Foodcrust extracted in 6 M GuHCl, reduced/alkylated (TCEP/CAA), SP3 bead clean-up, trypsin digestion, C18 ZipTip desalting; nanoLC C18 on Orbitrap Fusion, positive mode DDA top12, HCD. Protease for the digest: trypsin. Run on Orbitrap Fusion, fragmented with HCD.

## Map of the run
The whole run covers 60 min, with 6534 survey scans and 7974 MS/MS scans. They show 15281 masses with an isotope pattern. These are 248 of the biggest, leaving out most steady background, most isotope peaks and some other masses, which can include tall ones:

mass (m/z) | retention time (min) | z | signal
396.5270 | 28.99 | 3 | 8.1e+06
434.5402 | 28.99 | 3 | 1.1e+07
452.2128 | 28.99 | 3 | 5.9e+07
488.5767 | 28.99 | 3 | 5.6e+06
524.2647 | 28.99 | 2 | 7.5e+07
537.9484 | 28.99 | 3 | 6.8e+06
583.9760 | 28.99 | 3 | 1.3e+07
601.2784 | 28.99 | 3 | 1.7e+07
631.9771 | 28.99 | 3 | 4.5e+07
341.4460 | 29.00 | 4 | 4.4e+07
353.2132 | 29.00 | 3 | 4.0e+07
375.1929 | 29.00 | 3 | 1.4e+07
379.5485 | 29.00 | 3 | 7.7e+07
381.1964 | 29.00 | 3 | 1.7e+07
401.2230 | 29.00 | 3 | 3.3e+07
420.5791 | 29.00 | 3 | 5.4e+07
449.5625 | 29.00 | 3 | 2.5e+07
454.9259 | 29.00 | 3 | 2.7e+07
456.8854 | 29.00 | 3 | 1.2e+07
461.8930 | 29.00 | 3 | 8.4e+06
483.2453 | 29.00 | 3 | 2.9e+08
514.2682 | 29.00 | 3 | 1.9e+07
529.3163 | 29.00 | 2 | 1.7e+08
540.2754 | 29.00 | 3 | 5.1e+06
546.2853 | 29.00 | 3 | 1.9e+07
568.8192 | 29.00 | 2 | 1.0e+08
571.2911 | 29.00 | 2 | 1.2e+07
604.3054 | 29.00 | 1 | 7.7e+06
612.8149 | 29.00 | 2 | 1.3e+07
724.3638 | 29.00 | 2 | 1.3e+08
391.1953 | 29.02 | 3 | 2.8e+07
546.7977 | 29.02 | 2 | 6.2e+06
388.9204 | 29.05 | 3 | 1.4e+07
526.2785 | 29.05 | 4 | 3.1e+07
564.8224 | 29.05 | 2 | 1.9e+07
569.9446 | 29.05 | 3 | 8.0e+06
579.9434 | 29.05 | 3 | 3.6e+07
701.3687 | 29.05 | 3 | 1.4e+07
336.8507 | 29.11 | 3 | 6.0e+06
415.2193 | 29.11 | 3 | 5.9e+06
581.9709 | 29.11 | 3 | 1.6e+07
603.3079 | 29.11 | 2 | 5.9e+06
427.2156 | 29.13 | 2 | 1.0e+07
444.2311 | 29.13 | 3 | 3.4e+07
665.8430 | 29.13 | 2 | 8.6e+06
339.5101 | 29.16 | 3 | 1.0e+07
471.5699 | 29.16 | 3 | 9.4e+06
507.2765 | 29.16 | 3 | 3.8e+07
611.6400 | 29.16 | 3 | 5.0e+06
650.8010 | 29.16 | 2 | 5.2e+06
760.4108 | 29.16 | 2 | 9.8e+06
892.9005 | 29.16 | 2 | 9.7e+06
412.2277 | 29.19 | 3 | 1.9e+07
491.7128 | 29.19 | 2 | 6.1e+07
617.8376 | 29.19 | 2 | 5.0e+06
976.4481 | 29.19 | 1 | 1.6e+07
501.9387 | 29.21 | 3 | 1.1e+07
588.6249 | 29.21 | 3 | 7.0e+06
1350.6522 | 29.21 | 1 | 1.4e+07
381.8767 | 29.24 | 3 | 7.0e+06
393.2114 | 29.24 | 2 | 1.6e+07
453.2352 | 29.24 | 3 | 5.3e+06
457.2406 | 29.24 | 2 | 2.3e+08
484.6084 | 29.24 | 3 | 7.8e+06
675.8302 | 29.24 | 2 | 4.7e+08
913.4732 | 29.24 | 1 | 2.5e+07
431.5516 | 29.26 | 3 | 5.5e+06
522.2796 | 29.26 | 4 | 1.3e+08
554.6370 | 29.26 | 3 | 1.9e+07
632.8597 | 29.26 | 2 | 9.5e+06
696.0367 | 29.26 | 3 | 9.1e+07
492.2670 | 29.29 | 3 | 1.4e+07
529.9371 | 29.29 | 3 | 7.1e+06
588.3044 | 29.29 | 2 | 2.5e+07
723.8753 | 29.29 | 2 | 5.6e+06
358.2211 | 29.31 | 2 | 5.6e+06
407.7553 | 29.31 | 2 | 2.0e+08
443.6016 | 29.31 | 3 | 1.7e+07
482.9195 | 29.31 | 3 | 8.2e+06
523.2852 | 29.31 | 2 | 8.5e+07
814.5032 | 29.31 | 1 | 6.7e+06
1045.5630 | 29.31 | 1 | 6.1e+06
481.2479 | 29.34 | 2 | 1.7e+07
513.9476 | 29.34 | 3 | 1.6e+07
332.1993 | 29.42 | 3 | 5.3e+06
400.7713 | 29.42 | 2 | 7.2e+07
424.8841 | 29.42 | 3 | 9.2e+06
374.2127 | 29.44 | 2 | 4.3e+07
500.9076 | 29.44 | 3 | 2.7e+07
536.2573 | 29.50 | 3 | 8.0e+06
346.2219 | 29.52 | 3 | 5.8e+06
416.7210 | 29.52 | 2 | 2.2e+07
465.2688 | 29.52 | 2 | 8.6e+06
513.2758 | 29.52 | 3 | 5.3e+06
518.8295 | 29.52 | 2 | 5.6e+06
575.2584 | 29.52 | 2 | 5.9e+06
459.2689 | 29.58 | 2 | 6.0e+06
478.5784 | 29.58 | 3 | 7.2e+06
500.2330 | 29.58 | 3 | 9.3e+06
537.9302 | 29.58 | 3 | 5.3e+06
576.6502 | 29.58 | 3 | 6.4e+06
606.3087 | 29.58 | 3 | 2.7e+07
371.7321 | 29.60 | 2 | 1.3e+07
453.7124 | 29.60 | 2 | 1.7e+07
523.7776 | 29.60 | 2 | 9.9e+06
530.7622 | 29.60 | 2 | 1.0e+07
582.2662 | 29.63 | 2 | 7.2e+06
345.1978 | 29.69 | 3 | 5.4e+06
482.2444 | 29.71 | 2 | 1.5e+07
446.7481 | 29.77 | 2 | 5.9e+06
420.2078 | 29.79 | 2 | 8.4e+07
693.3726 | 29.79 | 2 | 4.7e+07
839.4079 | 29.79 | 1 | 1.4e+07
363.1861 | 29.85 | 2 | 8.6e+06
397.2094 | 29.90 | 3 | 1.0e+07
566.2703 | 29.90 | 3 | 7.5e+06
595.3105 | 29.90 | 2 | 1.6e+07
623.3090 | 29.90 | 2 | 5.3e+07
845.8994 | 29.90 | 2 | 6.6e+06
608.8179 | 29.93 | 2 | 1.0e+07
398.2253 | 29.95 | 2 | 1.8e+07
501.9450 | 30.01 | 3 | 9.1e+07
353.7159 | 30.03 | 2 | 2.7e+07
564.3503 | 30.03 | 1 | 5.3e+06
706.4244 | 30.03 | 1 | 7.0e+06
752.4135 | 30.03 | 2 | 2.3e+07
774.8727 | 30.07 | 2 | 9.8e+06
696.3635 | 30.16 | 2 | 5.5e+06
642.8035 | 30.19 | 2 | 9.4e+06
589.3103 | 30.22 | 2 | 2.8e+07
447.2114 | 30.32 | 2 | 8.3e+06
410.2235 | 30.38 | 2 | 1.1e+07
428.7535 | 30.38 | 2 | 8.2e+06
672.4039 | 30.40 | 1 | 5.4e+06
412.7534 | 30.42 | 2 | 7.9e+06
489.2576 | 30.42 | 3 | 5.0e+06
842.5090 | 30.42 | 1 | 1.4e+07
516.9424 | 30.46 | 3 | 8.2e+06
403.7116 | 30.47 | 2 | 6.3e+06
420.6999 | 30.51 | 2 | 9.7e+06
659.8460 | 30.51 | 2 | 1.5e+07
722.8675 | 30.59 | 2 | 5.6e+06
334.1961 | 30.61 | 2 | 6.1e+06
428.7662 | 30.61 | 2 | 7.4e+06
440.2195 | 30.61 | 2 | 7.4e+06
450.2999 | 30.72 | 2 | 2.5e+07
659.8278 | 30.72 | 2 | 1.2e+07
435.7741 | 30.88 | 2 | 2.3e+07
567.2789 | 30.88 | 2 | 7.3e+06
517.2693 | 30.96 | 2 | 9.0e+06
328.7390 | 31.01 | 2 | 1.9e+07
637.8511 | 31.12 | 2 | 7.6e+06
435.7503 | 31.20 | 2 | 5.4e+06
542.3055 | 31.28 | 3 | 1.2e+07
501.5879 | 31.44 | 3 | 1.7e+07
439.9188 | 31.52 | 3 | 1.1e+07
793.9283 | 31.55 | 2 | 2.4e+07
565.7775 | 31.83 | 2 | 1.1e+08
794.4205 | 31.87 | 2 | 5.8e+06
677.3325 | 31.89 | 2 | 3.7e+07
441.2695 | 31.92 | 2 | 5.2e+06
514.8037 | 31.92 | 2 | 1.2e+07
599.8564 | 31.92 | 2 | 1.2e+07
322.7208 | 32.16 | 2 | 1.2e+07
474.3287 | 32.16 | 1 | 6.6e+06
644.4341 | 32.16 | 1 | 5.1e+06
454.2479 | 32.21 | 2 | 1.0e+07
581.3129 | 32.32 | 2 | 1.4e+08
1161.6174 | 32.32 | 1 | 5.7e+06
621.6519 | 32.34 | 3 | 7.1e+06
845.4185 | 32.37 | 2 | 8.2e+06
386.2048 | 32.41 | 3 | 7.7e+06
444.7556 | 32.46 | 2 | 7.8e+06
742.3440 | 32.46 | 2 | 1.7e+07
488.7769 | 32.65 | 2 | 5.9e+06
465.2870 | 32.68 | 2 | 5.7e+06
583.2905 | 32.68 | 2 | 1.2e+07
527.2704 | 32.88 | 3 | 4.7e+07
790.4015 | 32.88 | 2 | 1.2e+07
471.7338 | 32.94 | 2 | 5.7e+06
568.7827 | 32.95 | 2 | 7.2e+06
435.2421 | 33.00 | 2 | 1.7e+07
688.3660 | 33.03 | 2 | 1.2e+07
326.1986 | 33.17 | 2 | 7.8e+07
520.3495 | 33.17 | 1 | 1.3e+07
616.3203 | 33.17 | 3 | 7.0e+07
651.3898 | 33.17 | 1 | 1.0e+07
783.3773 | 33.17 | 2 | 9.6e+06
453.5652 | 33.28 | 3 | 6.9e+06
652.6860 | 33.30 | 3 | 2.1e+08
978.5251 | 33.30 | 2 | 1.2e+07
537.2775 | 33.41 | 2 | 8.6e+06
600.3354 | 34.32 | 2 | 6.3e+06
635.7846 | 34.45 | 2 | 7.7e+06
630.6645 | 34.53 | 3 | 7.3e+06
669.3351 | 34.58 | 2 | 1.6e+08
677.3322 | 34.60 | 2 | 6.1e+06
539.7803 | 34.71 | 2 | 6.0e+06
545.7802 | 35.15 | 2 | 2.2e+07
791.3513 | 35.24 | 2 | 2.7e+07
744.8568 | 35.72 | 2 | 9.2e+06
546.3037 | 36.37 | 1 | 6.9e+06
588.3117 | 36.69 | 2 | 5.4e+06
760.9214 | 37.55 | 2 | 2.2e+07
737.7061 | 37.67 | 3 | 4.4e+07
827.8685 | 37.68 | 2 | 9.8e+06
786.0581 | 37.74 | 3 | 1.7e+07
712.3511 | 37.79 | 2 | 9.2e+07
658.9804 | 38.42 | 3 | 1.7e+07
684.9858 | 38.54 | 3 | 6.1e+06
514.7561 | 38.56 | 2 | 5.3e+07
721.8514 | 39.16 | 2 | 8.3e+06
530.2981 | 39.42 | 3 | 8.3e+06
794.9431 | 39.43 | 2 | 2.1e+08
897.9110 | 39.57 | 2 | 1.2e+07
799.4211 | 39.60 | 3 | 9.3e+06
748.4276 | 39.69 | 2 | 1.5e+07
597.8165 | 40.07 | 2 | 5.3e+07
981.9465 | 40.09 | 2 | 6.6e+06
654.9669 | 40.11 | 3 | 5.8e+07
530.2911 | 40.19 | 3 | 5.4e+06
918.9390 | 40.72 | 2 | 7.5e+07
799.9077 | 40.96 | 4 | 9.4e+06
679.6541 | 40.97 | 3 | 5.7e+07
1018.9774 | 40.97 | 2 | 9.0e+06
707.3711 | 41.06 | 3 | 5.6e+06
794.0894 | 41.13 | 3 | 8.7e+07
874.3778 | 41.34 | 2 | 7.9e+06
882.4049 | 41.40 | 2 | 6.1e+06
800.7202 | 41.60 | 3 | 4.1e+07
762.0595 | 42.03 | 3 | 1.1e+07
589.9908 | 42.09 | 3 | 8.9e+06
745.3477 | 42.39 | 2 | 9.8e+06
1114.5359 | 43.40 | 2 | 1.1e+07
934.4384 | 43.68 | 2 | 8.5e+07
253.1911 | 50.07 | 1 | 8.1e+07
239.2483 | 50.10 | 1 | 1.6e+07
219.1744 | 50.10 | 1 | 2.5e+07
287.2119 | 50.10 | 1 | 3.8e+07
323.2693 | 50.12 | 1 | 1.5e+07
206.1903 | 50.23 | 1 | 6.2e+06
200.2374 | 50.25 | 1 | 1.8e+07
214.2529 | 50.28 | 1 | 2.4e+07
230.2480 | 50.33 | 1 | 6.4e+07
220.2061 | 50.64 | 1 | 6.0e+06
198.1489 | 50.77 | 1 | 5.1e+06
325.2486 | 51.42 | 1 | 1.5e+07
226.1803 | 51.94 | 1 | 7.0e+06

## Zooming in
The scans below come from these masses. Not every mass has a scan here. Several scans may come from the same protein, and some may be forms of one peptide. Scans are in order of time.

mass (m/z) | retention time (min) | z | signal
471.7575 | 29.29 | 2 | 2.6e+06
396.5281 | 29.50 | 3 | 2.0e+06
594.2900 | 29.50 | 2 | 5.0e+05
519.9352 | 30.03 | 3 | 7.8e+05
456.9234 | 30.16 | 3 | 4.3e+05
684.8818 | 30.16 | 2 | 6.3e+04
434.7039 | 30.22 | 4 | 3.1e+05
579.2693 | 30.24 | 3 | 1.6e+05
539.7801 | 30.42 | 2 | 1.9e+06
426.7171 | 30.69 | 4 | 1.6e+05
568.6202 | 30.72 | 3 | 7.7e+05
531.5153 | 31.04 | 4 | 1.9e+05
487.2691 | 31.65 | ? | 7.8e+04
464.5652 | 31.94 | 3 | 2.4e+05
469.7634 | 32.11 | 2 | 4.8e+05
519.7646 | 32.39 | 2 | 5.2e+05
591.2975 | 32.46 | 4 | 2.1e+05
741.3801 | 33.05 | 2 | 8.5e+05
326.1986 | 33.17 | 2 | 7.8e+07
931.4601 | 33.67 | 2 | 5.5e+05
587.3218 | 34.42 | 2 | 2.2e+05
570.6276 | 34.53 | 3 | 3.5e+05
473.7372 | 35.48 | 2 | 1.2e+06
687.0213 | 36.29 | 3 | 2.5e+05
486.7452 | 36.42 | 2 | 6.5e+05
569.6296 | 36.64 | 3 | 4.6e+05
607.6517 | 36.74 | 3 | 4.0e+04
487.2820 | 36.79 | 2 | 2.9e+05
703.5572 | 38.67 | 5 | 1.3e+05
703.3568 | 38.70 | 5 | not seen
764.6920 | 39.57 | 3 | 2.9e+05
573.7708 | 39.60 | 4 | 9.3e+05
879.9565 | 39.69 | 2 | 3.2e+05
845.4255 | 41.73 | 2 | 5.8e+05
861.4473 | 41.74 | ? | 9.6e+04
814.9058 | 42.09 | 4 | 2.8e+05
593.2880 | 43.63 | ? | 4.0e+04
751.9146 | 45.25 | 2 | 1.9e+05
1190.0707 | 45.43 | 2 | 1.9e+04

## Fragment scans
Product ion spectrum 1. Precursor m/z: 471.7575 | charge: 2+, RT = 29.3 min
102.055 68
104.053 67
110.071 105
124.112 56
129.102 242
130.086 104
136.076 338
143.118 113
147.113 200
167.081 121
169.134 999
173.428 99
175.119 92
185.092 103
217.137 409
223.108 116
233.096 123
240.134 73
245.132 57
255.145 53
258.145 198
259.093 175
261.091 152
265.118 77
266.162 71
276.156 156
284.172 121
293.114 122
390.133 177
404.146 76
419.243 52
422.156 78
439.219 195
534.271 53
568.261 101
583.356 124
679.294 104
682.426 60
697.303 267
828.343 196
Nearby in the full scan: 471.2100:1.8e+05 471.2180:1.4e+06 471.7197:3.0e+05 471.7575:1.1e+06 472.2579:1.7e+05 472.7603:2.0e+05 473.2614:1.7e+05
Best match: EMVSLVHK
How sure: medium, 80%
From: Phosphorylase b kinase regulatory subunit (phka1b, A0A1S3RGR3, Salmo salar), if the peptide is right
Annotated peaks: y1-18 (129.102), y1 (147.113), b2 (261.091), y5 (583.356), a2 (233.096), y2 (284.172), immonium H (110.071), y1-17 (130.086), y2-18 (266.162), a1 (102.055), immonium M (104.053), y6 (682.426)

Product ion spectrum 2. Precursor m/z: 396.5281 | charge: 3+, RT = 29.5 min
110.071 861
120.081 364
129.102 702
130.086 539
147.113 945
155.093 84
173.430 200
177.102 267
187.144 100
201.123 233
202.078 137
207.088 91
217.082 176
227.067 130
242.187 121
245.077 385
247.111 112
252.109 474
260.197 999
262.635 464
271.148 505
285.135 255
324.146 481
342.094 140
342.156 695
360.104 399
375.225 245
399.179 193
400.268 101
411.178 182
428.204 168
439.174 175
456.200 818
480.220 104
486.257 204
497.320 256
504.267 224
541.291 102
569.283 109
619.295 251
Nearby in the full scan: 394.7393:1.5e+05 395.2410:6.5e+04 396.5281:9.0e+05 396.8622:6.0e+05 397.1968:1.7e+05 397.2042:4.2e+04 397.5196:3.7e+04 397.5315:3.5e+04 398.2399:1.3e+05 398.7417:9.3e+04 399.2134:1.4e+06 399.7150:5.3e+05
Best match: GFHNIDEDIK
How sure: high, 99%
From: Calsequestrin (LOC100194596, B5DGD8, Salmo salar)
Annotated peaks: y2 (260.197), y1 (147.113), immonium H (110.071), b4 (456.200), y1-18 (129.102), b3 (342.156), y1-17 (130.086), b3-18 (324.146), internal HN (252.109), internal DED (360.104), internal DE (245.077), immonium F (120.081), a2 (177.102), internal FH (285.135), y5 (619.295), y3 (375.225), y4 (504.267), y4-18 (486.257), internal FHN (399.179), internal DE-28 (217.082), b4-17 (439.174), a4 (428.204), internal DED-18 (342.094), internal DE-18 (227.067), y2-18 (242.187), b5 (569.283), internal HNID (480.220), a5 (541.291)

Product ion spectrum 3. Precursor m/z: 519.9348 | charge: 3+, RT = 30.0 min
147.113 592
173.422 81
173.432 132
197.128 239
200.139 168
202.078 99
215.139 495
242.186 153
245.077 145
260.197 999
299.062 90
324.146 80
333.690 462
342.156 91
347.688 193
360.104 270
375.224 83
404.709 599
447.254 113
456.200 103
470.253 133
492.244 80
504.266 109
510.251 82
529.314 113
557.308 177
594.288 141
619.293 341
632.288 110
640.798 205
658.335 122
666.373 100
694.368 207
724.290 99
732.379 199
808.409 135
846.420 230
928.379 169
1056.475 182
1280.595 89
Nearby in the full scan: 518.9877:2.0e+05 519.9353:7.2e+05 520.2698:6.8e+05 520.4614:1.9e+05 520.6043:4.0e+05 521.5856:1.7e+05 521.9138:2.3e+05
Compared with scan 2, the neutral mass is about 370.22 Da heavier. The peaks in common include that scan's y1, y2, y3, y4 and y5.
Best match: ELKGFHNIDEDIK
How sure: high, 99%
From: Calsequestrin (LOC100194596, B5DGD8, Salmo salar)
Annotated peaks: y2 (260.197), b7-18^2 (404.709), y1 (147.113), a2 (215.139), y5 (619.293), internal DED (360.104), y7 (846.420), b6-18 (694.368), b11-18^2 (640.798), y6 (732.379), b6-18^2 (347.688), b5-18 (557.308), y2-18 (242.186), internal DE (245.077), y10^2 (594.288), b7-18 (808.409), b8^2 (470.253), y11^2 (658.335), y4 (504.266), internal GFHN (456.200), internal GFH (342.156), b11-18 (1280.595), y3 (375.224), y8^2 (492.244)

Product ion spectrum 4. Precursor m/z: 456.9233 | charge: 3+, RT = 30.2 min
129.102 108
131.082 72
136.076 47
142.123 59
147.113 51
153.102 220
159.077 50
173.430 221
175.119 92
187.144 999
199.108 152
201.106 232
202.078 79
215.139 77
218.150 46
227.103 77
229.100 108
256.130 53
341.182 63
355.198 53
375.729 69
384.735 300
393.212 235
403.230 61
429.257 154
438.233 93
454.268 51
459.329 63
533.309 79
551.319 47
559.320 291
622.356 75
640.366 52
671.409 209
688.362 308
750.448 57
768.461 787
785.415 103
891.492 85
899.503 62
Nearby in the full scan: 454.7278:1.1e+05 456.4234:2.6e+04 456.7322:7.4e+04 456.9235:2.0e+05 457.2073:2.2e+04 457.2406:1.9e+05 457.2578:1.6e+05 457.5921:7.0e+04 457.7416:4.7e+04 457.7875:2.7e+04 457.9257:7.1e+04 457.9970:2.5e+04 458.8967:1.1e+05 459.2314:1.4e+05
Best match: TISAPMPPDKLAK
How sure: high, 99%
From: Phosphorylase b kinase regulatory subunit (phka1b, A0A1S3RGR3, Salmo salar)
Annotated peaks: a2 (187.144), y7 (768.461), y7^2 (384.735), internal PM-28 (201.106), y6 (671.409), internal PM (229.100), y1-18 (129.102), internal PPDK (438.233), b2 (215.139), internal PPDKLA (622.356), internal SA-28 (131.082), y7-18^2 (375.729), internal PDK (341.182), y4 (459.329), y8 (899.503), y7-18 (750.448), b4-18 (355.198), internal SAP (256.130), internal PDKL (454.268), y1 (147.113), internal SA (159.077), internal PPDKL (551.319), y2 (218.150)

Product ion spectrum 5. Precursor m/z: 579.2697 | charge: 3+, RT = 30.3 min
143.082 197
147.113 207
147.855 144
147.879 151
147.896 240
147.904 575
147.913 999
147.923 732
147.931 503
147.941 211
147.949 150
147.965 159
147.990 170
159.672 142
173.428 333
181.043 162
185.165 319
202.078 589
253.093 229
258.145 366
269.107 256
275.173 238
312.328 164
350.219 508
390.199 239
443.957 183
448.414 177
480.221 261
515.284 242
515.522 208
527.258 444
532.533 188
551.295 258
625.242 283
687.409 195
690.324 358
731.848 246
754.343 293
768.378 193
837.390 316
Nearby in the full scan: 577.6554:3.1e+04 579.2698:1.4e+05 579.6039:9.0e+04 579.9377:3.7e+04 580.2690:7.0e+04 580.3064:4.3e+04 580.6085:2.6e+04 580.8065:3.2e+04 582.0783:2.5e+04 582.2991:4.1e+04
Best match: IVHMASEMFYHDQK
How sure: high, 99%
From: Phosphorylase b kinase regulatory subunit (phka1b, A0A1S3RGR3, Salmo salar)
Annotated peaks: b3 (350.219), y4 (527.258), y2-17 (258.145), y5 (690.324), a2 (185.165), y6 (837.390), y3 (390.199), y2 (275.173), y1 (147.113), b7 (768.378)

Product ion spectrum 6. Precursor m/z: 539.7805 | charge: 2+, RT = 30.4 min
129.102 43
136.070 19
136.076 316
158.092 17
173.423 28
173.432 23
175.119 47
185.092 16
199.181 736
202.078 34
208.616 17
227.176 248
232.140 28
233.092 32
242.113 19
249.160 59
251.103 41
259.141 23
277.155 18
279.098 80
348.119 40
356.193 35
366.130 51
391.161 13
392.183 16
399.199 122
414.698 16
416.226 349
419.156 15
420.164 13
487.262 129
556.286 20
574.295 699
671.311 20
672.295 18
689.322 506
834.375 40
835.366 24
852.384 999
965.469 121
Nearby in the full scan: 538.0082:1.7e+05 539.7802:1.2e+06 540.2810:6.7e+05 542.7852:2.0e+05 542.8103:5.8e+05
Best match: LLYDSAPSGR
How sure: high, 99%
From: Phosphorylase b kinase regulatory subunit (phka1b, A0A1S3RGR3, Salmo salar)
Annotated peaks: y8 (852.384), a2 (199.181), y6 (574.295), y7 (689.322), y4 (416.226), immonium Y (136.076), b2 (227.176), y5 (487.262), y4-17 (399.199), y9 (965.469), internal YD (279.098), internal LY-28 (249.160), internal YDS (366.130), y1 (175.119), internal YD-28 (251.103), y8-18 (834.375), internal YDS-18 (348.119), y2 (232.140), y8-17 (835.366), y6-18 (556.286), y7-18 (671.311), internal PSG (242.113), internal LY (277.155), y7-17 (672.295), y1-17 (158.092), internal LYD (392.183), internal PS (185.092)

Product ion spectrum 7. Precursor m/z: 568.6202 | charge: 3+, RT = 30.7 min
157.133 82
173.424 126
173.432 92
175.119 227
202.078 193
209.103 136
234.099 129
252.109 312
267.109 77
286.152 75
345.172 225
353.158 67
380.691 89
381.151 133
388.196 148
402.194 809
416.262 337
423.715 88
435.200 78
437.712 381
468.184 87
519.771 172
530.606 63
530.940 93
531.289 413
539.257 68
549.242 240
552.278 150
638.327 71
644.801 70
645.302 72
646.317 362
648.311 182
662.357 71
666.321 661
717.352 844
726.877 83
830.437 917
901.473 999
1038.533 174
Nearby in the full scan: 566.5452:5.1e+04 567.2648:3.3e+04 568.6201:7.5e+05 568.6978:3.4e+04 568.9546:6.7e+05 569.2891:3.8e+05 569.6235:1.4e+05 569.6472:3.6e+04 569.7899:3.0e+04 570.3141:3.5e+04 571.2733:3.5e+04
Best match: GGHESVVHALADDIQR
How sure: high, 99%
From: Phosphorylase b kinase regulatory subunit (phka1b, A0A1S3RGR3, Salmo salar)
Annotated peaks: y8 (901.473), y7 (830.437), y6 (717.352), b8^2 (402.194), b7 (666.321), y4 (531.289), b9^2 (437.712), y5 (646.317), y3 (416.262), b3 (252.109), b6-18 (549.242), y1 (175.119), b7-18 (648.311), y9 (1038.533), y9^2 (519.771), internal HA (209.103), b4 (381.151), b3-18 (234.099), y14^3 M+1 (530.940), b5 (468.184), y13^2 (726.877), internal HE (267.109), y2-17 (286.152), b13^2 M+1 (645.302), y12^2 (662.357), a7 (638.327), b13^2 (644.801), a4 (353.158), y14^3 (530.606)

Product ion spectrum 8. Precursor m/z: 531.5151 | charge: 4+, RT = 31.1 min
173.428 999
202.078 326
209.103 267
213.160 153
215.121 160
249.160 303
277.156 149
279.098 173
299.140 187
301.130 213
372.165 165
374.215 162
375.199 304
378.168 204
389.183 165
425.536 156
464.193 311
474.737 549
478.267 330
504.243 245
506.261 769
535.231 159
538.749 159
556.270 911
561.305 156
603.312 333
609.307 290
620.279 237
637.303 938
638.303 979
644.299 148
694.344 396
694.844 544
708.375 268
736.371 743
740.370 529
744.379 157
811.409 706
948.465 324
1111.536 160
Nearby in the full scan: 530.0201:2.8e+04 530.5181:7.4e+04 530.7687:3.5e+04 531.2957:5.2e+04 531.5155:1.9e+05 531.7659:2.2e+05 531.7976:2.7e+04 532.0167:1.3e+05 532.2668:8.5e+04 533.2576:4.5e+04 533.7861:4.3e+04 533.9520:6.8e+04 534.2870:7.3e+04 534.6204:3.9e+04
Best match: KYDVMVIYYHAHVENNK
How sure: high, 99%
From: Calsequestrin (LOC100194596, B5DGD8, Salmo salar)
Annotated peaks: b5 (637.303), y9^2 (556.270), b4 (506.261), b6 (736.371), y7 (811.409), y8^2 (474.737), y11^2 M+1 (694.844), y6 (740.370), y11^2 (694.344), y5 (603.312), a4 (478.267), y8 (948.465), internal YYH (464.193), y3 (375.199), internal IY-28 (249.160), a5 (609.307), a6 (708.375), internal HA (209.103), y4 (504.243), b5-17 (620.279), internal YH (301.130), internal YDV (378.168), internal YD (279.098), b3-18 (389.183), internal YHA (372.165), y9 (1111.536), internal YYHA (535.231), y10^3 (425.536), internal VI (213.160), internal IY (277.156)

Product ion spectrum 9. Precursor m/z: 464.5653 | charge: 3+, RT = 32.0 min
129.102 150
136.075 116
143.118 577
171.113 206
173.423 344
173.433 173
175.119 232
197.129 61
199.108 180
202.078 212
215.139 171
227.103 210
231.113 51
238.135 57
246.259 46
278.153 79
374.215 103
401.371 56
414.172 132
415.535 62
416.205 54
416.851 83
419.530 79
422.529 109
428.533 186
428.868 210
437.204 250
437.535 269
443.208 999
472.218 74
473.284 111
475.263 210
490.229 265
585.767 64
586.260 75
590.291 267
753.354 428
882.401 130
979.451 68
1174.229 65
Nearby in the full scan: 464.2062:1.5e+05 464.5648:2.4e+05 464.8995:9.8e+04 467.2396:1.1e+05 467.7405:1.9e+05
Best match: GLEIPEYDGKDR
How sure: high, 99%
From: Calsequestrin (LOC100194596, B5DGD8, Salmo salar)
Annotated peaks: a2 (143.118), y6 (753.354), y5 (590.291), y8^2 (490.229), y1 (175.119), y4 (475.263), b2 (171.113), y7 (882.401), immonium Y (136.075), y8 (979.451), y4^2 (238.135)

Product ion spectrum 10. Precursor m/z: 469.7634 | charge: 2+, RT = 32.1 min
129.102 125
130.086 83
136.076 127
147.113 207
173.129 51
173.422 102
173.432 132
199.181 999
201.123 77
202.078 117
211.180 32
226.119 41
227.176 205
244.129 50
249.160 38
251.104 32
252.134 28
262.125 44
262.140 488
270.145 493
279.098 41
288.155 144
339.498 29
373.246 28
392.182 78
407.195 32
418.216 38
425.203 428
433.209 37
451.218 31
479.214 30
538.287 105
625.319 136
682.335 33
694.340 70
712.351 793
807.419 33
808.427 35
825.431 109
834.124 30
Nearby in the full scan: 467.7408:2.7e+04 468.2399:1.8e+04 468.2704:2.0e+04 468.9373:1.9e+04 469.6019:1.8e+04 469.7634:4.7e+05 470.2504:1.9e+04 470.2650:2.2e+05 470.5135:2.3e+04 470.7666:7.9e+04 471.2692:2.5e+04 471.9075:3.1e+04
Best match: LLSSLYDK
How sure: high, 99%
From: Phosphorylase b kinase regulatory subunit (phka1b, A0A1S3RGR3, Salmo salar)
Annotated peaks: a2 (199.181), y6 (712.351), internal LSS-18 (270.145), y2 (262.140), y3 (425.203), y1 (147.113), b2 (227.176), internal LSS (288.155), y5 (625.319), immonium Y (136.076), y1-18 (129.102), y7 (825.431), y4 (538.287), y1-17 (130.086), internal LYD (392.182), internal LS (201.123), y6-18 (694.340), internal LS-28 (173.129), y2-18 (244.129), internal YD (279.098), y7-18 (807.419), y3-18 (407.195), internal YD-28 (251.104), internal SSLY (451.218), internal SLYD (479.214)

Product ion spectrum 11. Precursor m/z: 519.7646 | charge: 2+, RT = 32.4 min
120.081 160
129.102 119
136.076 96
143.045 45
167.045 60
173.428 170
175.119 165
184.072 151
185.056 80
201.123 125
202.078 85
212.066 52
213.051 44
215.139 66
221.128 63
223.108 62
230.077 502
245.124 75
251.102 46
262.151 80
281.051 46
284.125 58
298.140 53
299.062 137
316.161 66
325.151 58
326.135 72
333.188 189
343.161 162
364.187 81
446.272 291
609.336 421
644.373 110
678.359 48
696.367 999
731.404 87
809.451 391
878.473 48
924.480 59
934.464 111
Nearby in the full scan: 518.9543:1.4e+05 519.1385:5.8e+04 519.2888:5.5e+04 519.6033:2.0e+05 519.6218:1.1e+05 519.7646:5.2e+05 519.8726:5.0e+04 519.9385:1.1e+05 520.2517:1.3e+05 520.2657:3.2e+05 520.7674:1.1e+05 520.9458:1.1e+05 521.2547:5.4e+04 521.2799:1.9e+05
Best match: NDLSYLASR
How sure: high, 99%
From: Phosphorylase b kinase regulatory subunit (phka1b, A0A1S3RGR3, Salmo salar)
Annotated peaks: y6 (696.367), b2 (230.077), y5 (609.336), y7 (809.451), y4 (446.272), y3 (333.188), y1 (175.119), b3 (343.161), internal LS (201.123), immonium Y (136.076), internal LSY (364.187), y2 (262.151), y2-17 (245.124), b3-17 (326.135), y3-17 (316.161), internal SY-28 (223.108), y8 (924.480), b3-18 (325.151), b2-18 (212.066), y6-18 (678.359), internal SY (251.102), b2-17 (213.051)

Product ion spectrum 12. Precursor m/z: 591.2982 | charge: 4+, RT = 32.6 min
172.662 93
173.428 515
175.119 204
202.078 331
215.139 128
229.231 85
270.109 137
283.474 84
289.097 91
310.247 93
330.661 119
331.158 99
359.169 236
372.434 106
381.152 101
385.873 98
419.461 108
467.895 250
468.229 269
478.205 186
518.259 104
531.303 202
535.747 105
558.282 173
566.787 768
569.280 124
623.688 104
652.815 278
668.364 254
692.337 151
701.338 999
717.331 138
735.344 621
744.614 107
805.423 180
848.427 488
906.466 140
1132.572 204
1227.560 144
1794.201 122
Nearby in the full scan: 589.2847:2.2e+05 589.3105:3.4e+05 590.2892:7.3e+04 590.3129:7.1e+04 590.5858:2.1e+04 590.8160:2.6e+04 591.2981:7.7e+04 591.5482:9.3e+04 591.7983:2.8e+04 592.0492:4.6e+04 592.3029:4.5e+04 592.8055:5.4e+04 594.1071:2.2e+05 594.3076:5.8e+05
Best match: HQDPVTGLLPGDPETHHAWVR
How sure: high, 99%
From: Phosphorylase b kinase regulatory subunit (phka1b, A0A1S3RGR3, Salmo salar)
Annotated peaks: y12^2 (701.338), y9^2 (566.787), b7 (735.344), b8 (848.427), y11^2 (652.815), y12^3 M+1 (468.229), y5 (668.364), y12^3 (467.895), b7-18^2 (359.169), y9 (1132.572), y1 (175.119), y4 (531.303), b4 (478.205), y6 (805.423), y12-18^2 (692.337), y7 (906.466), b7-18 (717.331), internal PGD (270.109), b6-18^2 (330.661), y8^2 (518.259), b3 (381.152)

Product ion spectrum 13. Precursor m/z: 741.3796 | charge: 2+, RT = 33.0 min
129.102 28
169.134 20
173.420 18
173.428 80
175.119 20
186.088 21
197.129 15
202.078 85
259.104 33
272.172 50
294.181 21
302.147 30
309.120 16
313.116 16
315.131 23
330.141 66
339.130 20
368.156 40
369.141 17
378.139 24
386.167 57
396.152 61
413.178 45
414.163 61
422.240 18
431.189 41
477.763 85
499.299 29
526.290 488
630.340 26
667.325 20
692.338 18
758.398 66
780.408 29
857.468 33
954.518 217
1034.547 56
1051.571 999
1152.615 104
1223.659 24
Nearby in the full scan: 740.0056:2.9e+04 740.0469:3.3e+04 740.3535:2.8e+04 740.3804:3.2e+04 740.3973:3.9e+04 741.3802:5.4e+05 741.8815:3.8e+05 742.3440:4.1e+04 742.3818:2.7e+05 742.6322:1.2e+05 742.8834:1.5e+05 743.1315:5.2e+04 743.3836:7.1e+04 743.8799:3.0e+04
Best match: GSNATPPVQMNLPR
How sure: high, 99%
From: Phosphorylase b kinase regulatory subunit (phka1b, A0A1S3RGR3, Salmo salar)
Annotated peaks: y9 (1051.571), y9^2 (526.290), y8 (954.518), y10 (1152.615), y8^2 (477.763), y6 (758.398), b4 (330.141), b5-17 (414.163), y9-17 (1034.547), y2 (272.172), b5-18 (413.178), b5 (431.189), y7 (857.468), b3 (259.104), a4 (302.147), y4 (499.299), y5 (630.340), y11 (1223.659), internal NA (186.088), internal PPV (294.181), y1 (175.119), internal PPVQMN (667.325), internal PV-28 (169.134), internal PPVQ (422.240), b4-17 (313.116), internal PV (197.129)

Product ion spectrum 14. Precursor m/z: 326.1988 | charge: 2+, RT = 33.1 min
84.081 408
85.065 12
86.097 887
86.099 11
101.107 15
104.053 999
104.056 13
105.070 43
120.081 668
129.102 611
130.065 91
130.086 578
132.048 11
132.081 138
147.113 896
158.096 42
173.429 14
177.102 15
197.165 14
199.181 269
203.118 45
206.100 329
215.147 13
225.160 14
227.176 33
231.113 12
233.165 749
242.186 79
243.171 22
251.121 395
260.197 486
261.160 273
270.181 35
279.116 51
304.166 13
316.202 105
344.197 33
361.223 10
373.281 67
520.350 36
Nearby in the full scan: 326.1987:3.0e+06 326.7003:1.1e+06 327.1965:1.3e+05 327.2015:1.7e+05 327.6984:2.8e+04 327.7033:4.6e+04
Best match: unknown

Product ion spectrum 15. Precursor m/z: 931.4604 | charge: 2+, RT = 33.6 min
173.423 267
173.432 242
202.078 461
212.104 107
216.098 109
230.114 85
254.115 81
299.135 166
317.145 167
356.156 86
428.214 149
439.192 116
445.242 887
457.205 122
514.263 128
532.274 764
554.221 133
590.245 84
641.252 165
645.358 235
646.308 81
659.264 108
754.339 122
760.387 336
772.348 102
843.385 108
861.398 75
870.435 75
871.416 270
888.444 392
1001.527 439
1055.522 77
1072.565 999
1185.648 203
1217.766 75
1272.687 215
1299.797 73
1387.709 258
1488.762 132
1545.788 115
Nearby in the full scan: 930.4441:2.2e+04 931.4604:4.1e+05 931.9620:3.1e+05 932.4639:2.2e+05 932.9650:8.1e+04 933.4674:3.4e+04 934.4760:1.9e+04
Best match: SGATGTDSIAIQDISPNSK
How sure: high, 99%
From: Phosphorylase b kinase regulatory subunit (phka1b, A0A1S3RGR3, Salmo salar)
Annotated peaks: y10 (1072.565), y4 (445.242), y5 (532.274), y9 (1001.527), y8 (888.444), y7 (760.387), y8-17 (871.416), y13 (1387.709), y6 (645.358), y12 (1272.687), y11 (1185.648), b4 (317.145), b4-18 (299.135), y4-17 (428.214), y14 (1488.762), y5-18 (514.263), b6-18 (457.205), y15 (1545.788), b3 (216.098), b10-18 (843.385), b8-18 (659.264), internal PN (212.104), b9-18 (772.348), b5-18 (356.156), internal GAT (230.114), b7 (590.245), b10 (861.398), y8-18 (870.435)

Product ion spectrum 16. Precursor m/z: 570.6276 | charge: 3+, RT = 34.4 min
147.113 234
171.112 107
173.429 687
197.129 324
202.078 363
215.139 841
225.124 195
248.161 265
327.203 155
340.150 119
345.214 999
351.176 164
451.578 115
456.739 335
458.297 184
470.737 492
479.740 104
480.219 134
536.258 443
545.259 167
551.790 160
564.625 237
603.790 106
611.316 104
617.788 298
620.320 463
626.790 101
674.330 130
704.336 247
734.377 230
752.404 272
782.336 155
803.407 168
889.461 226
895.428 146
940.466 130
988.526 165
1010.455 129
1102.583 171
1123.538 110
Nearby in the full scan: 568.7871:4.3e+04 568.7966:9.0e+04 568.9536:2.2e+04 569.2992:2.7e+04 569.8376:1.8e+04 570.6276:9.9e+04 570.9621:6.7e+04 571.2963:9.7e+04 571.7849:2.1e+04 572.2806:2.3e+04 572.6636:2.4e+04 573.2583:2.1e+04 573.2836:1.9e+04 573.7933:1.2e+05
Best match: ELDIHNVHMYLPTK
How sure: high, 99%
From: Phosphorylase b kinase regulatory subunit (phka1b, A0A1S3RGR3, Salmo salar)
Annotated peaks: y3 (345.214), a2 (215.139), b8-18^2 (470.737), y10^2 (620.320), b9-18^2 (536.258), b10-18^2 (617.788), y6 (752.404), y2 (248.161), b6-18 (704.336), precursor-18^3 (564.625), y1 (147.113), y12^2 (734.377), y7 (889.461), b2-18 (225.124), y4 (458.297), y9 (1102.583), b7-18 (803.407), b9^2 (545.259), y8 (988.526), internal HNV (351.176), y9^2 (551.790), y3-18 (327.203), internal DIHN (480.219), b11-18^2 (674.330), b8-18 (940.466), b3-18 (340.150), y11^3 (451.578), y10-18^2 (611.316), b8^2 (479.740), b10^2 (626.790)

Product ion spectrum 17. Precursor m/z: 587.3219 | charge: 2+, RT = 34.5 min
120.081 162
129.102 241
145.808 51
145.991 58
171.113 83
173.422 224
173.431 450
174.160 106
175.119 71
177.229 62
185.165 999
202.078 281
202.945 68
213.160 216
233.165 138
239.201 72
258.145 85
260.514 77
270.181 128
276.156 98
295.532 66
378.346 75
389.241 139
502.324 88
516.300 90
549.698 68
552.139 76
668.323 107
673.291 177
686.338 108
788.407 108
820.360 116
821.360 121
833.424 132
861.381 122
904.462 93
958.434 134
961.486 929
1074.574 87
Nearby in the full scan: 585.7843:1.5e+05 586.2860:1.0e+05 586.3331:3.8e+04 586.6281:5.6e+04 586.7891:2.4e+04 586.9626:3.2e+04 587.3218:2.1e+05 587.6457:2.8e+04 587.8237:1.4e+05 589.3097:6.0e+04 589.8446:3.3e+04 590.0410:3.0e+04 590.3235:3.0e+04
Best match: VLGADDTLLEK
How sure: high, 99%
From: Phosphorylase b kinase regulatory subunit (phka1b, A0A1S3RGR3, Salmo salar)
Annotated peaks: a2 (185.165), y9 (961.486), y1-18 (129.102), b2 (213.160), y3 (389.241), y7 (833.424), b3 (270.181), y2 (276.156), y8 (904.462), y4 (502.324), y10 (1074.574), y2-18 (258.145), internal LG (171.113)

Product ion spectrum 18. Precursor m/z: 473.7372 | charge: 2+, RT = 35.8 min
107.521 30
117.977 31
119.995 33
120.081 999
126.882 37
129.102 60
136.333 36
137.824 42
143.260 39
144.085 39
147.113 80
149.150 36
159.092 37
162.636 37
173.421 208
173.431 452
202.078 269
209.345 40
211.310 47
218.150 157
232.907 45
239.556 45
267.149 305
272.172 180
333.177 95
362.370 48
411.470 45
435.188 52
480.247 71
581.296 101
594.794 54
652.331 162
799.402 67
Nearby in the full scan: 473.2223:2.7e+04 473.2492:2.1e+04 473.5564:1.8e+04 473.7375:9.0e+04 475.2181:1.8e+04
Best match: FFATFDAK
How sure: high, 99%
From: Calsequestrin (LOC100194596, B5DGD8, Salmo salar)
Annotated peaks: immonium F (120.081), a2 (267.149), y6 (652.331), y2 (218.150), y5 (581.296), y3 (333.177), y1 (147.113), y4 (480.247), y7 (799.402), y1-18 (129.102), internal ATFD (435.188)

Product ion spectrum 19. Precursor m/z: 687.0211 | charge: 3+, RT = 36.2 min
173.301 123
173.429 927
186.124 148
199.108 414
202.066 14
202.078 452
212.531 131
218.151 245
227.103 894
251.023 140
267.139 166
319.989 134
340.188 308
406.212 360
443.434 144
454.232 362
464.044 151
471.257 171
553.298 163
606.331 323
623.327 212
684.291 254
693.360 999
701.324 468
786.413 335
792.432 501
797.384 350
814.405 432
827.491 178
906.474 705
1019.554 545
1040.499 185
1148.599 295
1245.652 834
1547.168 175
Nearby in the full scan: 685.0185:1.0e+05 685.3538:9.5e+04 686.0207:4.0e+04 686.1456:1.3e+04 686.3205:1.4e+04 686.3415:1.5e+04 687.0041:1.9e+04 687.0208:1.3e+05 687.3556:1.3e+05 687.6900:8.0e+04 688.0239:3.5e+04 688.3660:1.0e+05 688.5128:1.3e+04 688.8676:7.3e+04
Best match: GDKTNQGIPEINVSSIGMAK
How sure: high, 99%
From: Phosphorylase b kinase regulatory subunit (phka1b, A0A1S3RGR3, Salmo salar)
Annotated peaks: y7 (693.360), internal PE (227.103), y12 (1245.652), y9 (906.474), y10 (1019.554), y8 (792.432), b7 (701.324), b8 (814.405), internal PE-28 (199.108), internal PEIN (454.232), y4 (406.212), b8-17 (797.384), a8 (786.413), y6 (606.331), internal IPE (340.188), y11 (1148.599), b7-17 (684.291), y2 (218.151), y12^2 (623.327), b10 (1040.499), internal PEINV (553.298)

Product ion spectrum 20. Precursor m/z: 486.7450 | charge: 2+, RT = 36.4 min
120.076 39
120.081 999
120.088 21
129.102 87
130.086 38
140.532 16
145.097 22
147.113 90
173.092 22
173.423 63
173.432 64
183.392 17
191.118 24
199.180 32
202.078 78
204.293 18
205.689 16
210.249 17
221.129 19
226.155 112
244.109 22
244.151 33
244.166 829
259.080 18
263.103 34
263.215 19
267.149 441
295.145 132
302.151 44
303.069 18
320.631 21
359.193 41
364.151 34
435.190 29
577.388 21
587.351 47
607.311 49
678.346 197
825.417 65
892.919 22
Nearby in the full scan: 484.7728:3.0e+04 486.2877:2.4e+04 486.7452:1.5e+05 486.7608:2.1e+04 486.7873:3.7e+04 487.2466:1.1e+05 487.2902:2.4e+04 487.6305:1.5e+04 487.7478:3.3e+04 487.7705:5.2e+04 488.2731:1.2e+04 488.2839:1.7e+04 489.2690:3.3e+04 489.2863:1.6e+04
Best match: FFATFDPK
How sure: high, 99%
From: a variant or close relative of Calsequestrin (LOC100194596, B5DGD8, Salmo salar)
Annotated peaks: immonium F (120.081), y2 (244.166), a2 (267.149), y6 (678.346), b2 (295.145), y2-18 (226.155), y1 (147.113), y1-18 (129.102), y7 (825.417), y5 (607.311), y3 (359.193), y1-17 (130.086), internal TFD (364.151), internal FD (263.103), internal ATFD (435.190), internal AT (173.092), internal AT-28 (145.097)

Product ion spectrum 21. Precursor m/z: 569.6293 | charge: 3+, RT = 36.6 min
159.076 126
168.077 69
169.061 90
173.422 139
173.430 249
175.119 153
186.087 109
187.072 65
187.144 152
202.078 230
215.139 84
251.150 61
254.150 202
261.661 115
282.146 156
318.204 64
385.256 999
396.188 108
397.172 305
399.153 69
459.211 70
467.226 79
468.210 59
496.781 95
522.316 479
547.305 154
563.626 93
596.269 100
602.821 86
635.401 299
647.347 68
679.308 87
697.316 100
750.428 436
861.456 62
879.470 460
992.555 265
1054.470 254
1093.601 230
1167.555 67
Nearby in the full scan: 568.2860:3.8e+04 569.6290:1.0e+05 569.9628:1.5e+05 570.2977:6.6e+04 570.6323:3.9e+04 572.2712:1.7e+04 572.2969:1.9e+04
Best match: QGIDAETLEDIHPIR
How sure: high, 99%
From: Phosphorylase b kinase regulatory subunit (phka1b, A0A1S3RGR3, Salmo salar)
Annotated peaks: y3 (385.256), y4 (522.316), y7 (879.470), y6 (750.428), b4-17 (397.172), y5 (635.401), y8 (992.555), b10-18 (1054.470), y9 (1093.601), b3-17 (282.146), y9^2 (547.305), y1 (175.119), internal TL-28 (187.144), internal DA-28 (159.076), y4^2 (261.661), b2 (186.087), b4-18 (396.188), b7-18 (697.316), b6-18 (596.269), y8^2 (496.781), precursor-18^3 (563.626), b2-17 (169.061), y10-18^2 (602.821), internal TL (215.139), b5-18 (467.226), internal TLED (459.211), b2-18 (168.077), y11^2 (647.347), b11-18 (1167.555), internal DA (187.072), y5^2 (318.204), y7-18 (861.456), internal IH (251.150), b5-17 (468.210)

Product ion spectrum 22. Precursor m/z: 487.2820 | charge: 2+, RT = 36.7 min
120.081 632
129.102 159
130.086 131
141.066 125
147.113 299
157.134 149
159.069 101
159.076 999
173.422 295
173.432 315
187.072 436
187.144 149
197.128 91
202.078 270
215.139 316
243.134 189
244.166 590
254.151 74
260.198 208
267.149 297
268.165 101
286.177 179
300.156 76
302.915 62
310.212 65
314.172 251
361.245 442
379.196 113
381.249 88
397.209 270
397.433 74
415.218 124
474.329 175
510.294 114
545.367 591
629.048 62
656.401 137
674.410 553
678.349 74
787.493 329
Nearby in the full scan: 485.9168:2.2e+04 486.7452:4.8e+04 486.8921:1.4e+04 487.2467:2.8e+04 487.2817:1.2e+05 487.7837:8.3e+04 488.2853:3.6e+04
Best match: DALEAITIK
How sure: high, 99%
From: Phosphorylase b kinase regulatory subunit (phka1b, A0A1S3RGR3, Salmo salar)
Annotated peaks: a2 (159.076), y5 (545.367), y6 (674.410), y3 (361.245), b2 (187.072), y7 (787.493), internal IT (215.139), y1 (147.113), internal ALE (314.172), y2 (260.198), internal LE (243.134), internal AIT (286.177), y4 (474.329), y1-18 (129.102), internal IT-28 (187.144), y6-18 (656.401), y1-17 (130.086), internal EAIT (415.218), internal AIT-18 (268.165), internal IT-18 (197.128), b3 (300.156)

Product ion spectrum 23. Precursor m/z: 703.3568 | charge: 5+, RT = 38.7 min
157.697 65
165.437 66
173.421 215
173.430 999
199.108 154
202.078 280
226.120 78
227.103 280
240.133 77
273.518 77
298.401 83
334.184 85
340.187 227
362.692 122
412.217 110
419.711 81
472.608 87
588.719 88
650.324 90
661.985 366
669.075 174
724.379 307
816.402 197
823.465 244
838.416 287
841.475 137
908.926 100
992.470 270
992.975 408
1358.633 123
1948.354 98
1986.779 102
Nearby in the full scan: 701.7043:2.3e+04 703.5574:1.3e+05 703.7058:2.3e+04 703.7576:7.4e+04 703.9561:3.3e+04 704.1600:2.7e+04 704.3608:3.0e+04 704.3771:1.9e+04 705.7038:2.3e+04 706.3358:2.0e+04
Best match: QKDGLSLVPELYSVPADKVDEEYVNPHSVER
How sure: low, 60%
From: Phosphorylase b kinase regulatory subunit (phka1b, A0A1S3RGR3, Salmo salar), if the peptide is right
Annotated peaks: y17^2 M+1 (992.975), y17^3 (661.985), y6 (724.379), y7 (838.416), y17^2 (992.470), b8-18 (823.465), internal PEL (340.187), b8 (841.475), y11 (1358.633), y6^2 (362.692), internal PADK (412.217), y7^2 (419.711), b2-17 (240.133)

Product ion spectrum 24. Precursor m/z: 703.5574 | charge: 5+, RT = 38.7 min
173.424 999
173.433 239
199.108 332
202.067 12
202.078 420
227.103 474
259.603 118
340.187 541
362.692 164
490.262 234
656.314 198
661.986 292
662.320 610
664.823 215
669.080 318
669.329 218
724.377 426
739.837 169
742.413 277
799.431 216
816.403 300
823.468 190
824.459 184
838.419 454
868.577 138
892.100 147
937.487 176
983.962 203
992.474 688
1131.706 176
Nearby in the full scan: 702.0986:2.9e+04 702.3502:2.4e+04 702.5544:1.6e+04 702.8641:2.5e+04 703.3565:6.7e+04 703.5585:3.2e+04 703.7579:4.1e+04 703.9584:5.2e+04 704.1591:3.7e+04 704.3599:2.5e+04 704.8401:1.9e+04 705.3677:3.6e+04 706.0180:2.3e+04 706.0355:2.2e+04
Best match: QKDGLSLVPELYSVPADKVDEEYVNPHSVER at M+1
How sure: low, 60%
From: Phosphorylase b kinase regulatory subunit (phka1b, A0A1S3RGR3, Salmo salar), if the peptide is right
Annotated peaks: y17^2 (992.474), y17^3 M+1 (662.320), internal PEL (340.187), y7 (838.419), y6 (724.377), y17^3 (661.986), b7 (742.413), y4 (490.262), y17-17^2 (983.962), b8-18 (823.468), b8-17 (824.459), y8 (937.487), y6^2 (362.692)

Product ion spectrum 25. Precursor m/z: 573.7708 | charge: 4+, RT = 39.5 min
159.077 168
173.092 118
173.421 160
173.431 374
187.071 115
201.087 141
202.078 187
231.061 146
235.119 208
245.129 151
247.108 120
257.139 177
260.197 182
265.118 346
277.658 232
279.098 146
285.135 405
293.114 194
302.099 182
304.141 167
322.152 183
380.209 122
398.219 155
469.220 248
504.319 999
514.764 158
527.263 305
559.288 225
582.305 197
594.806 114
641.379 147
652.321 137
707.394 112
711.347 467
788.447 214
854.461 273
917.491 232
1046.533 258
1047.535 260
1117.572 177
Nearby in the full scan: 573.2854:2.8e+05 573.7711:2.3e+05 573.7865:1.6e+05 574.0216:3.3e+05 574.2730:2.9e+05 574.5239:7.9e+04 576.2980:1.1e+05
Best match: SPHFIEYDDAAEEFHPFIK
How sure: high, 99%
From: Calsequestrin (LOC100194596, B5DGD8, Salmo salar)
Annotated peaks: y4 (504.319), b6 (711.347), internal HF (285.135), internal EY-28 (265.118), internal HFIE (527.263), y8 M+1 (1047.535), y8 (1046.533), b4 (469.220), y7 (917.491), y9^2 (559.288), y6 (788.447), internal PH (235.119), b5 (582.305), internal EY (293.114), b3 (322.152), y2 (260.197), internal DDA (302.099), y9 (1117.572), internal HF-28 (257.139), internal DA-28 (159.077), b3-18 (304.141), y8-18^2 (514.764), internal HFI (398.219), internal PF (245.129), y5 (641.379), internal YD (279.098), internal DD (231.061), internal AE (201.087), y11^2 (652.321), internal AE-28 (173.092), internal DA (187.071), y10^2 (594.806)

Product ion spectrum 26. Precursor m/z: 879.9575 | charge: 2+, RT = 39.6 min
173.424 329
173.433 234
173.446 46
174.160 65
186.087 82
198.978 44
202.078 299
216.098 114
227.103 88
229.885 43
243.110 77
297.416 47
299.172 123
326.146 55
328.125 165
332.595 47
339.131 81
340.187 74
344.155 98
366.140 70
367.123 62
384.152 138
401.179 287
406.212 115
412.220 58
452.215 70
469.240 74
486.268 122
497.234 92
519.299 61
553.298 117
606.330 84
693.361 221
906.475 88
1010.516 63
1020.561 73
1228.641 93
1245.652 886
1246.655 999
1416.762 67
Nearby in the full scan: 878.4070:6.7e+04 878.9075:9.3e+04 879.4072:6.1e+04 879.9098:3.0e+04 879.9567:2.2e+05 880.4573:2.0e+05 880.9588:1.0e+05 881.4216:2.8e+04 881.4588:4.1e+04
Against scan 19, the neutral mass is about 300.14 Da lighter. Recurring here: scan 19's y4, y6, y7, y9 and y12. Shifted by that mass: that scan's b7 to 401.179 (b4 here).
Best match: TNQGIPEINVSSIGMAK
How sure: high, 99%
From: Phosphorylase b kinase regulatory subunit (phka1b, A0A1S3RGR3, Salmo salar)
Annotated peaks: y12 M+1 (1246.655), y12 (1245.652), b4 (401.179), y7 (693.361), b4-17 (384.152), internal QGI (299.172), internal PEINV (553.298), y4 (406.212), b2 (216.098), b3 (344.155), b5-17 (497.234), y9 (906.475), y6 (606.330), internal IPE (340.187), y5 (519.299), b3-18 (326.146)

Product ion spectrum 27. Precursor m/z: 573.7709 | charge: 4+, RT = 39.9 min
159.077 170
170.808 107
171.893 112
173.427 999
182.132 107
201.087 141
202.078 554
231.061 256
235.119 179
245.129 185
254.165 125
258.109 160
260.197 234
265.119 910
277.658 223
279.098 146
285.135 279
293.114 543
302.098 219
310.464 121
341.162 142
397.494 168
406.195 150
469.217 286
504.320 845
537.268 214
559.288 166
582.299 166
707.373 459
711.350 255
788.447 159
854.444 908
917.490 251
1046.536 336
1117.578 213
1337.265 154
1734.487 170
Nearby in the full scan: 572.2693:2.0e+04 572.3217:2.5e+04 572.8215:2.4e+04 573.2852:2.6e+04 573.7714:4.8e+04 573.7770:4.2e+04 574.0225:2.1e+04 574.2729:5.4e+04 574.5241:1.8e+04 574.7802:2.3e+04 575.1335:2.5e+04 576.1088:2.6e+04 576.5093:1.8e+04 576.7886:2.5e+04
The same precursor as scan 25 and at about the same time. Shared peaks include scan 25's b6, y2, y4, y6, y7, y8, y9 and y9^2.
Best match: SPHFIEYDDAAEEFHPFIK
How sure: high, 99%
From: Calsequestrin (LOC100194596, B5DGD8, Salmo salar)
Annotated peaks: y4 (504.320), y8 (1046.536), b4 (469.217), b6 (711.350), y7 (917.490), y2 (260.197), internal DDA (302.098), y9 (1117.578), y9^2 (559.288), b5 (582.299), internal DAA (258.109), y6 (788.447), internal IEY (406.195)

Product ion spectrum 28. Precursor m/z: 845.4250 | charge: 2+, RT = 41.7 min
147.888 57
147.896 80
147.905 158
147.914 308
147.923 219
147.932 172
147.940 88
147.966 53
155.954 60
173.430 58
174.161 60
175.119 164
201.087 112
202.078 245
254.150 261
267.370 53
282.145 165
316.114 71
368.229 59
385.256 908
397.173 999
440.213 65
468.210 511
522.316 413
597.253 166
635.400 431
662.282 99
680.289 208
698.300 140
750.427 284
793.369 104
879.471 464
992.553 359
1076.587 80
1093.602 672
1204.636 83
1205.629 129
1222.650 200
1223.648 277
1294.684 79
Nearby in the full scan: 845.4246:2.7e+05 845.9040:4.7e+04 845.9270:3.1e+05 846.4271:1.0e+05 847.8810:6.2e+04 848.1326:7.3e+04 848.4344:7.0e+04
Relative to scan 21, this peptide measures about 17.03 Da lighter. Recurring here: scan 21's y1, y3, y4, y5, y6, y7, y8 and y9.
Best match: [-17.0265]-QGIDAETLEDIHPIR
How sure: high, 99%
From: Phosphorylase b kinase regulatory subunit (phka1b, A0A1S3RGR3, Salmo salar)
Annotated peaks: b4 (397.173), y3 (385.256), y9 (1093.602), b5 (468.210), y7 (879.471), y5 (635.400), y4 (522.316), y8 (992.553), y6 (750.427), y10 M+1 (1223.648), a3 (254.150), b7-18 (680.289), y10 (1222.650), b6 (597.253), b3 (282.145), y1 (175.119), b7 (698.300), y10-17 (1205.629), internal AE (201.087), b8-18 (793.369), y10-18 (1204.636), internal DAE (316.114), a5 (440.213), y3-17 (368.229)

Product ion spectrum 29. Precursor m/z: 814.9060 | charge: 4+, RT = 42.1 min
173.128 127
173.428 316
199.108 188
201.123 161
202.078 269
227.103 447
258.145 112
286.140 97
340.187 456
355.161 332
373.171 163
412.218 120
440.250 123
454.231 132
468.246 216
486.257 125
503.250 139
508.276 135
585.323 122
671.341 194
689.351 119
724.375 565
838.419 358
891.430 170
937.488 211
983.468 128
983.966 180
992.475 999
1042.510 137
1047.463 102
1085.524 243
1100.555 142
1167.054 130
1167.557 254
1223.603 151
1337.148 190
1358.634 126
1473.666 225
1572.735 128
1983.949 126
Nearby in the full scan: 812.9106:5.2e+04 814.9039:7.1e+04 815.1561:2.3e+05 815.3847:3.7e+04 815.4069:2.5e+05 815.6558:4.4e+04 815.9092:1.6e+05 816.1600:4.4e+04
Best match: DGLSLVPELYSVPADKVDEEYVNPHSVER
How sure: high, 99%
From: Phosphorylase b kinase regulatory subunit (phka1b, A0A1S3RGR3, Salmo salar)
Annotated peaks: y17^2 (992.475), y6 (724.375), internal PEL (340.187), internal PE (227.103), y7 (838.419), b4-18 (355.161), y20^2 M+1 (1167.557), y19^2 (1085.524), y12 (1473.666), b5-18 (468.246), y8 (937.488), internal PE-28 (199.108), y17-17^2 (983.966), y23^3 (891.430), b4 (373.171), internal LS (201.123), y21^2 (1223.603), y9 (1100.555), internal PELY (503.250), y20^2 (1167.054), y13 (1572.735), y17-18^2 (983.468), internal LS-28 (173.128), y11 (1358.634), y17 (1983.949), b5 (486.257), b6 (585.323), internal PADK (412.218), internal PELYSV (689.351), a3 (258.145), b3 (286.140)

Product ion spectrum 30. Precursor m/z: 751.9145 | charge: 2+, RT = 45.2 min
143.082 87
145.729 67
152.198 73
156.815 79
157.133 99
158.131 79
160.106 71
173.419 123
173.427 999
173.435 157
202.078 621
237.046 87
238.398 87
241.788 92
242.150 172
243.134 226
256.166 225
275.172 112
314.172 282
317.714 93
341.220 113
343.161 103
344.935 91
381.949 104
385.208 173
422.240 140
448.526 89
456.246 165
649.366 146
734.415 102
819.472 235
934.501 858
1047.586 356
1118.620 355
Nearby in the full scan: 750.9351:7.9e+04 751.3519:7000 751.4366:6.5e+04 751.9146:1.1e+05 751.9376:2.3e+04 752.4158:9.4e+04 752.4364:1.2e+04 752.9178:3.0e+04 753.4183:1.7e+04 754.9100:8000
Best match: AALEALDGLNLFGAK
How sure: high, 99%
From: Phosphorylase b kinase regulatory subunit (phka1b, A0A1S3RGR3, Salmo salar)
Annotated peaks: y9 (934.501), y10 (1047.586), y11 (1118.620), internal ALE (314.172), y8 (819.472), internal LE (243.134), b3 (256.166), b4 (385.208), b5 (456.246), y6 (649.366), y4 (422.240), internal LNL (341.220), y3 (275.172), b2 (143.082)

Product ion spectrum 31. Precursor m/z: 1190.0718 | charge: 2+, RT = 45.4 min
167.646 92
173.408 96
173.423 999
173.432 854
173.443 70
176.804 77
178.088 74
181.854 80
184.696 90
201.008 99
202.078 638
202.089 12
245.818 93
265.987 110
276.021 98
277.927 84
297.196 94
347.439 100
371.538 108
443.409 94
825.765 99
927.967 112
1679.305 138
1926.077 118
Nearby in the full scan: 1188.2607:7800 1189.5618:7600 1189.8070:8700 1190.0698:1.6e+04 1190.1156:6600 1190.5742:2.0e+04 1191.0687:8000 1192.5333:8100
Best match: unidentified

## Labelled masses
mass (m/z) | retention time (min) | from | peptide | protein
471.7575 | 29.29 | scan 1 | EMVSLVHK (uncertain) | phka1b, if the peptide is right
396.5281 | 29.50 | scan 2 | GFHNIDEDIK | Calsequestrin (B5DGD8)
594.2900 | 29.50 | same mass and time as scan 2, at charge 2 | GFHNIDEDIK | Calsequestrin (B5DGD8)
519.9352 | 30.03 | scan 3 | ELKGFHNIDEDIK | Calsequestrin (B5DGD8)
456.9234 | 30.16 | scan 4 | TISAPMPPDKLAK | phka1b
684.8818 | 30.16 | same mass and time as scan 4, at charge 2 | TISAPMPPDKLAK | phka1b
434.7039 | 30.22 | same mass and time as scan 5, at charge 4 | IVHMASEMFYHDQK | phka1b
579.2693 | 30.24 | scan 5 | IVHMASEMFYHDQK | phka1b
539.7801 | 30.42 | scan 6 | LLYDSAPSGR | phka1b
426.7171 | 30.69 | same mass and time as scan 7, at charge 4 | GGHESVVHALADDIQR | phka1b
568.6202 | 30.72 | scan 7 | GGHESVVHALADDIQR | phka1b
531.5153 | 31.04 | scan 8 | KYDVMVIYYHAHVENNK | Calsequestrin (B5DGD8)
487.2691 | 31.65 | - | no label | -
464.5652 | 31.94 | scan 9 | GLEIPEYDGKDR | Calsequestrin (B5DGD8)
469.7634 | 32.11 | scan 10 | LLSSLYDK | phka1b
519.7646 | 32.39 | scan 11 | NDLSYLASR | phka1b
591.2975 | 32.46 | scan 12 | HQDPVTGLLPGDPETHHAWVR | phka1b
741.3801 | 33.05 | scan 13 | GSNATPPVQMNLPR | phka1b
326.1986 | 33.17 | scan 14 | no label | -
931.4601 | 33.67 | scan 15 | SGATGTDSIAIQDISPNSK | phka1b
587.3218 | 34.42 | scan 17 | VLGADDTLLEK | phka1b
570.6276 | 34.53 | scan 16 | ELDIHNVHMYLPTK | phka1b
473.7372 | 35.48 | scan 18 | FFATFDAK | Calsequestrin (B5DGD8)
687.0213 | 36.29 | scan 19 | GDKTNQGIPEINVSSIGMAK | phka1b
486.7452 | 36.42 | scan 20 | FFATFDPK | a variant or close relative of Calsequestrin (B5DGD8)
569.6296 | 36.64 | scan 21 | QGIDAETLEDIHPIR | phka1b
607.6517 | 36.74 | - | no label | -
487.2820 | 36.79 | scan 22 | DALEAITIK | phka1b
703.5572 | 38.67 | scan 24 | QKDGLSLVPELYSVPADKVDEEYVNPHSVER at M+1 (uncertain) | phka1b, if the peptide is right
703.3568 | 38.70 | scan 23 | QKDGLSLVPELYSVPADKVDEEYVNPHSVER (uncertain) | phka1b, if the peptide is right
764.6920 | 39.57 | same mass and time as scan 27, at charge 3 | SPHFIEYDDAAEEFHPFIK | Calsequestrin (B5DGD8)
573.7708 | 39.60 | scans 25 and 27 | SPHFIEYDDAAEEFHPFIK | Calsequestrin (B5DGD8)
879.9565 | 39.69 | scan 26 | TNQGIPEINVSSIGMAK | phka1b
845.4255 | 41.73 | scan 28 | [-17.0265]-QGIDAETLEDIHPIR | phka1b
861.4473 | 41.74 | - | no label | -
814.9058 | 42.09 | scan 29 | DGLSLVPELYSVPADKVDEEYVNPHSVER | phka1b
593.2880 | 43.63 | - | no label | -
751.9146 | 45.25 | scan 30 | AALEALDGLNLFGAK | phka1b
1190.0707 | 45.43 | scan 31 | no label | -

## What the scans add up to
- Scans 2, 3, 8, 9, 18, 20, 25 and 27: 7 peptides of Calsequestrin (LOC100194596, B5DGD8, Salmo salar) or of its close relatives.
- Scans 4, 5, 6, 7, 10, 11, 12, 13, 15, 16, 17, 19, 21, 22, 26, 28, 29 and 30: 17 peptides of Phosphorylase b kinase regulatory subunit (phka1b, A0A1S3RGR3, Salmo salar). These scans cover residues 25-45, 187-237, 353-361, 364-392, 458-472, 545-553, 672-685, 703-716, 769-776, 826-838, 935-953, 1109-1133 and 1142-1151 of its 1178 residues. Scans 1, 23 and 24 may belong here too.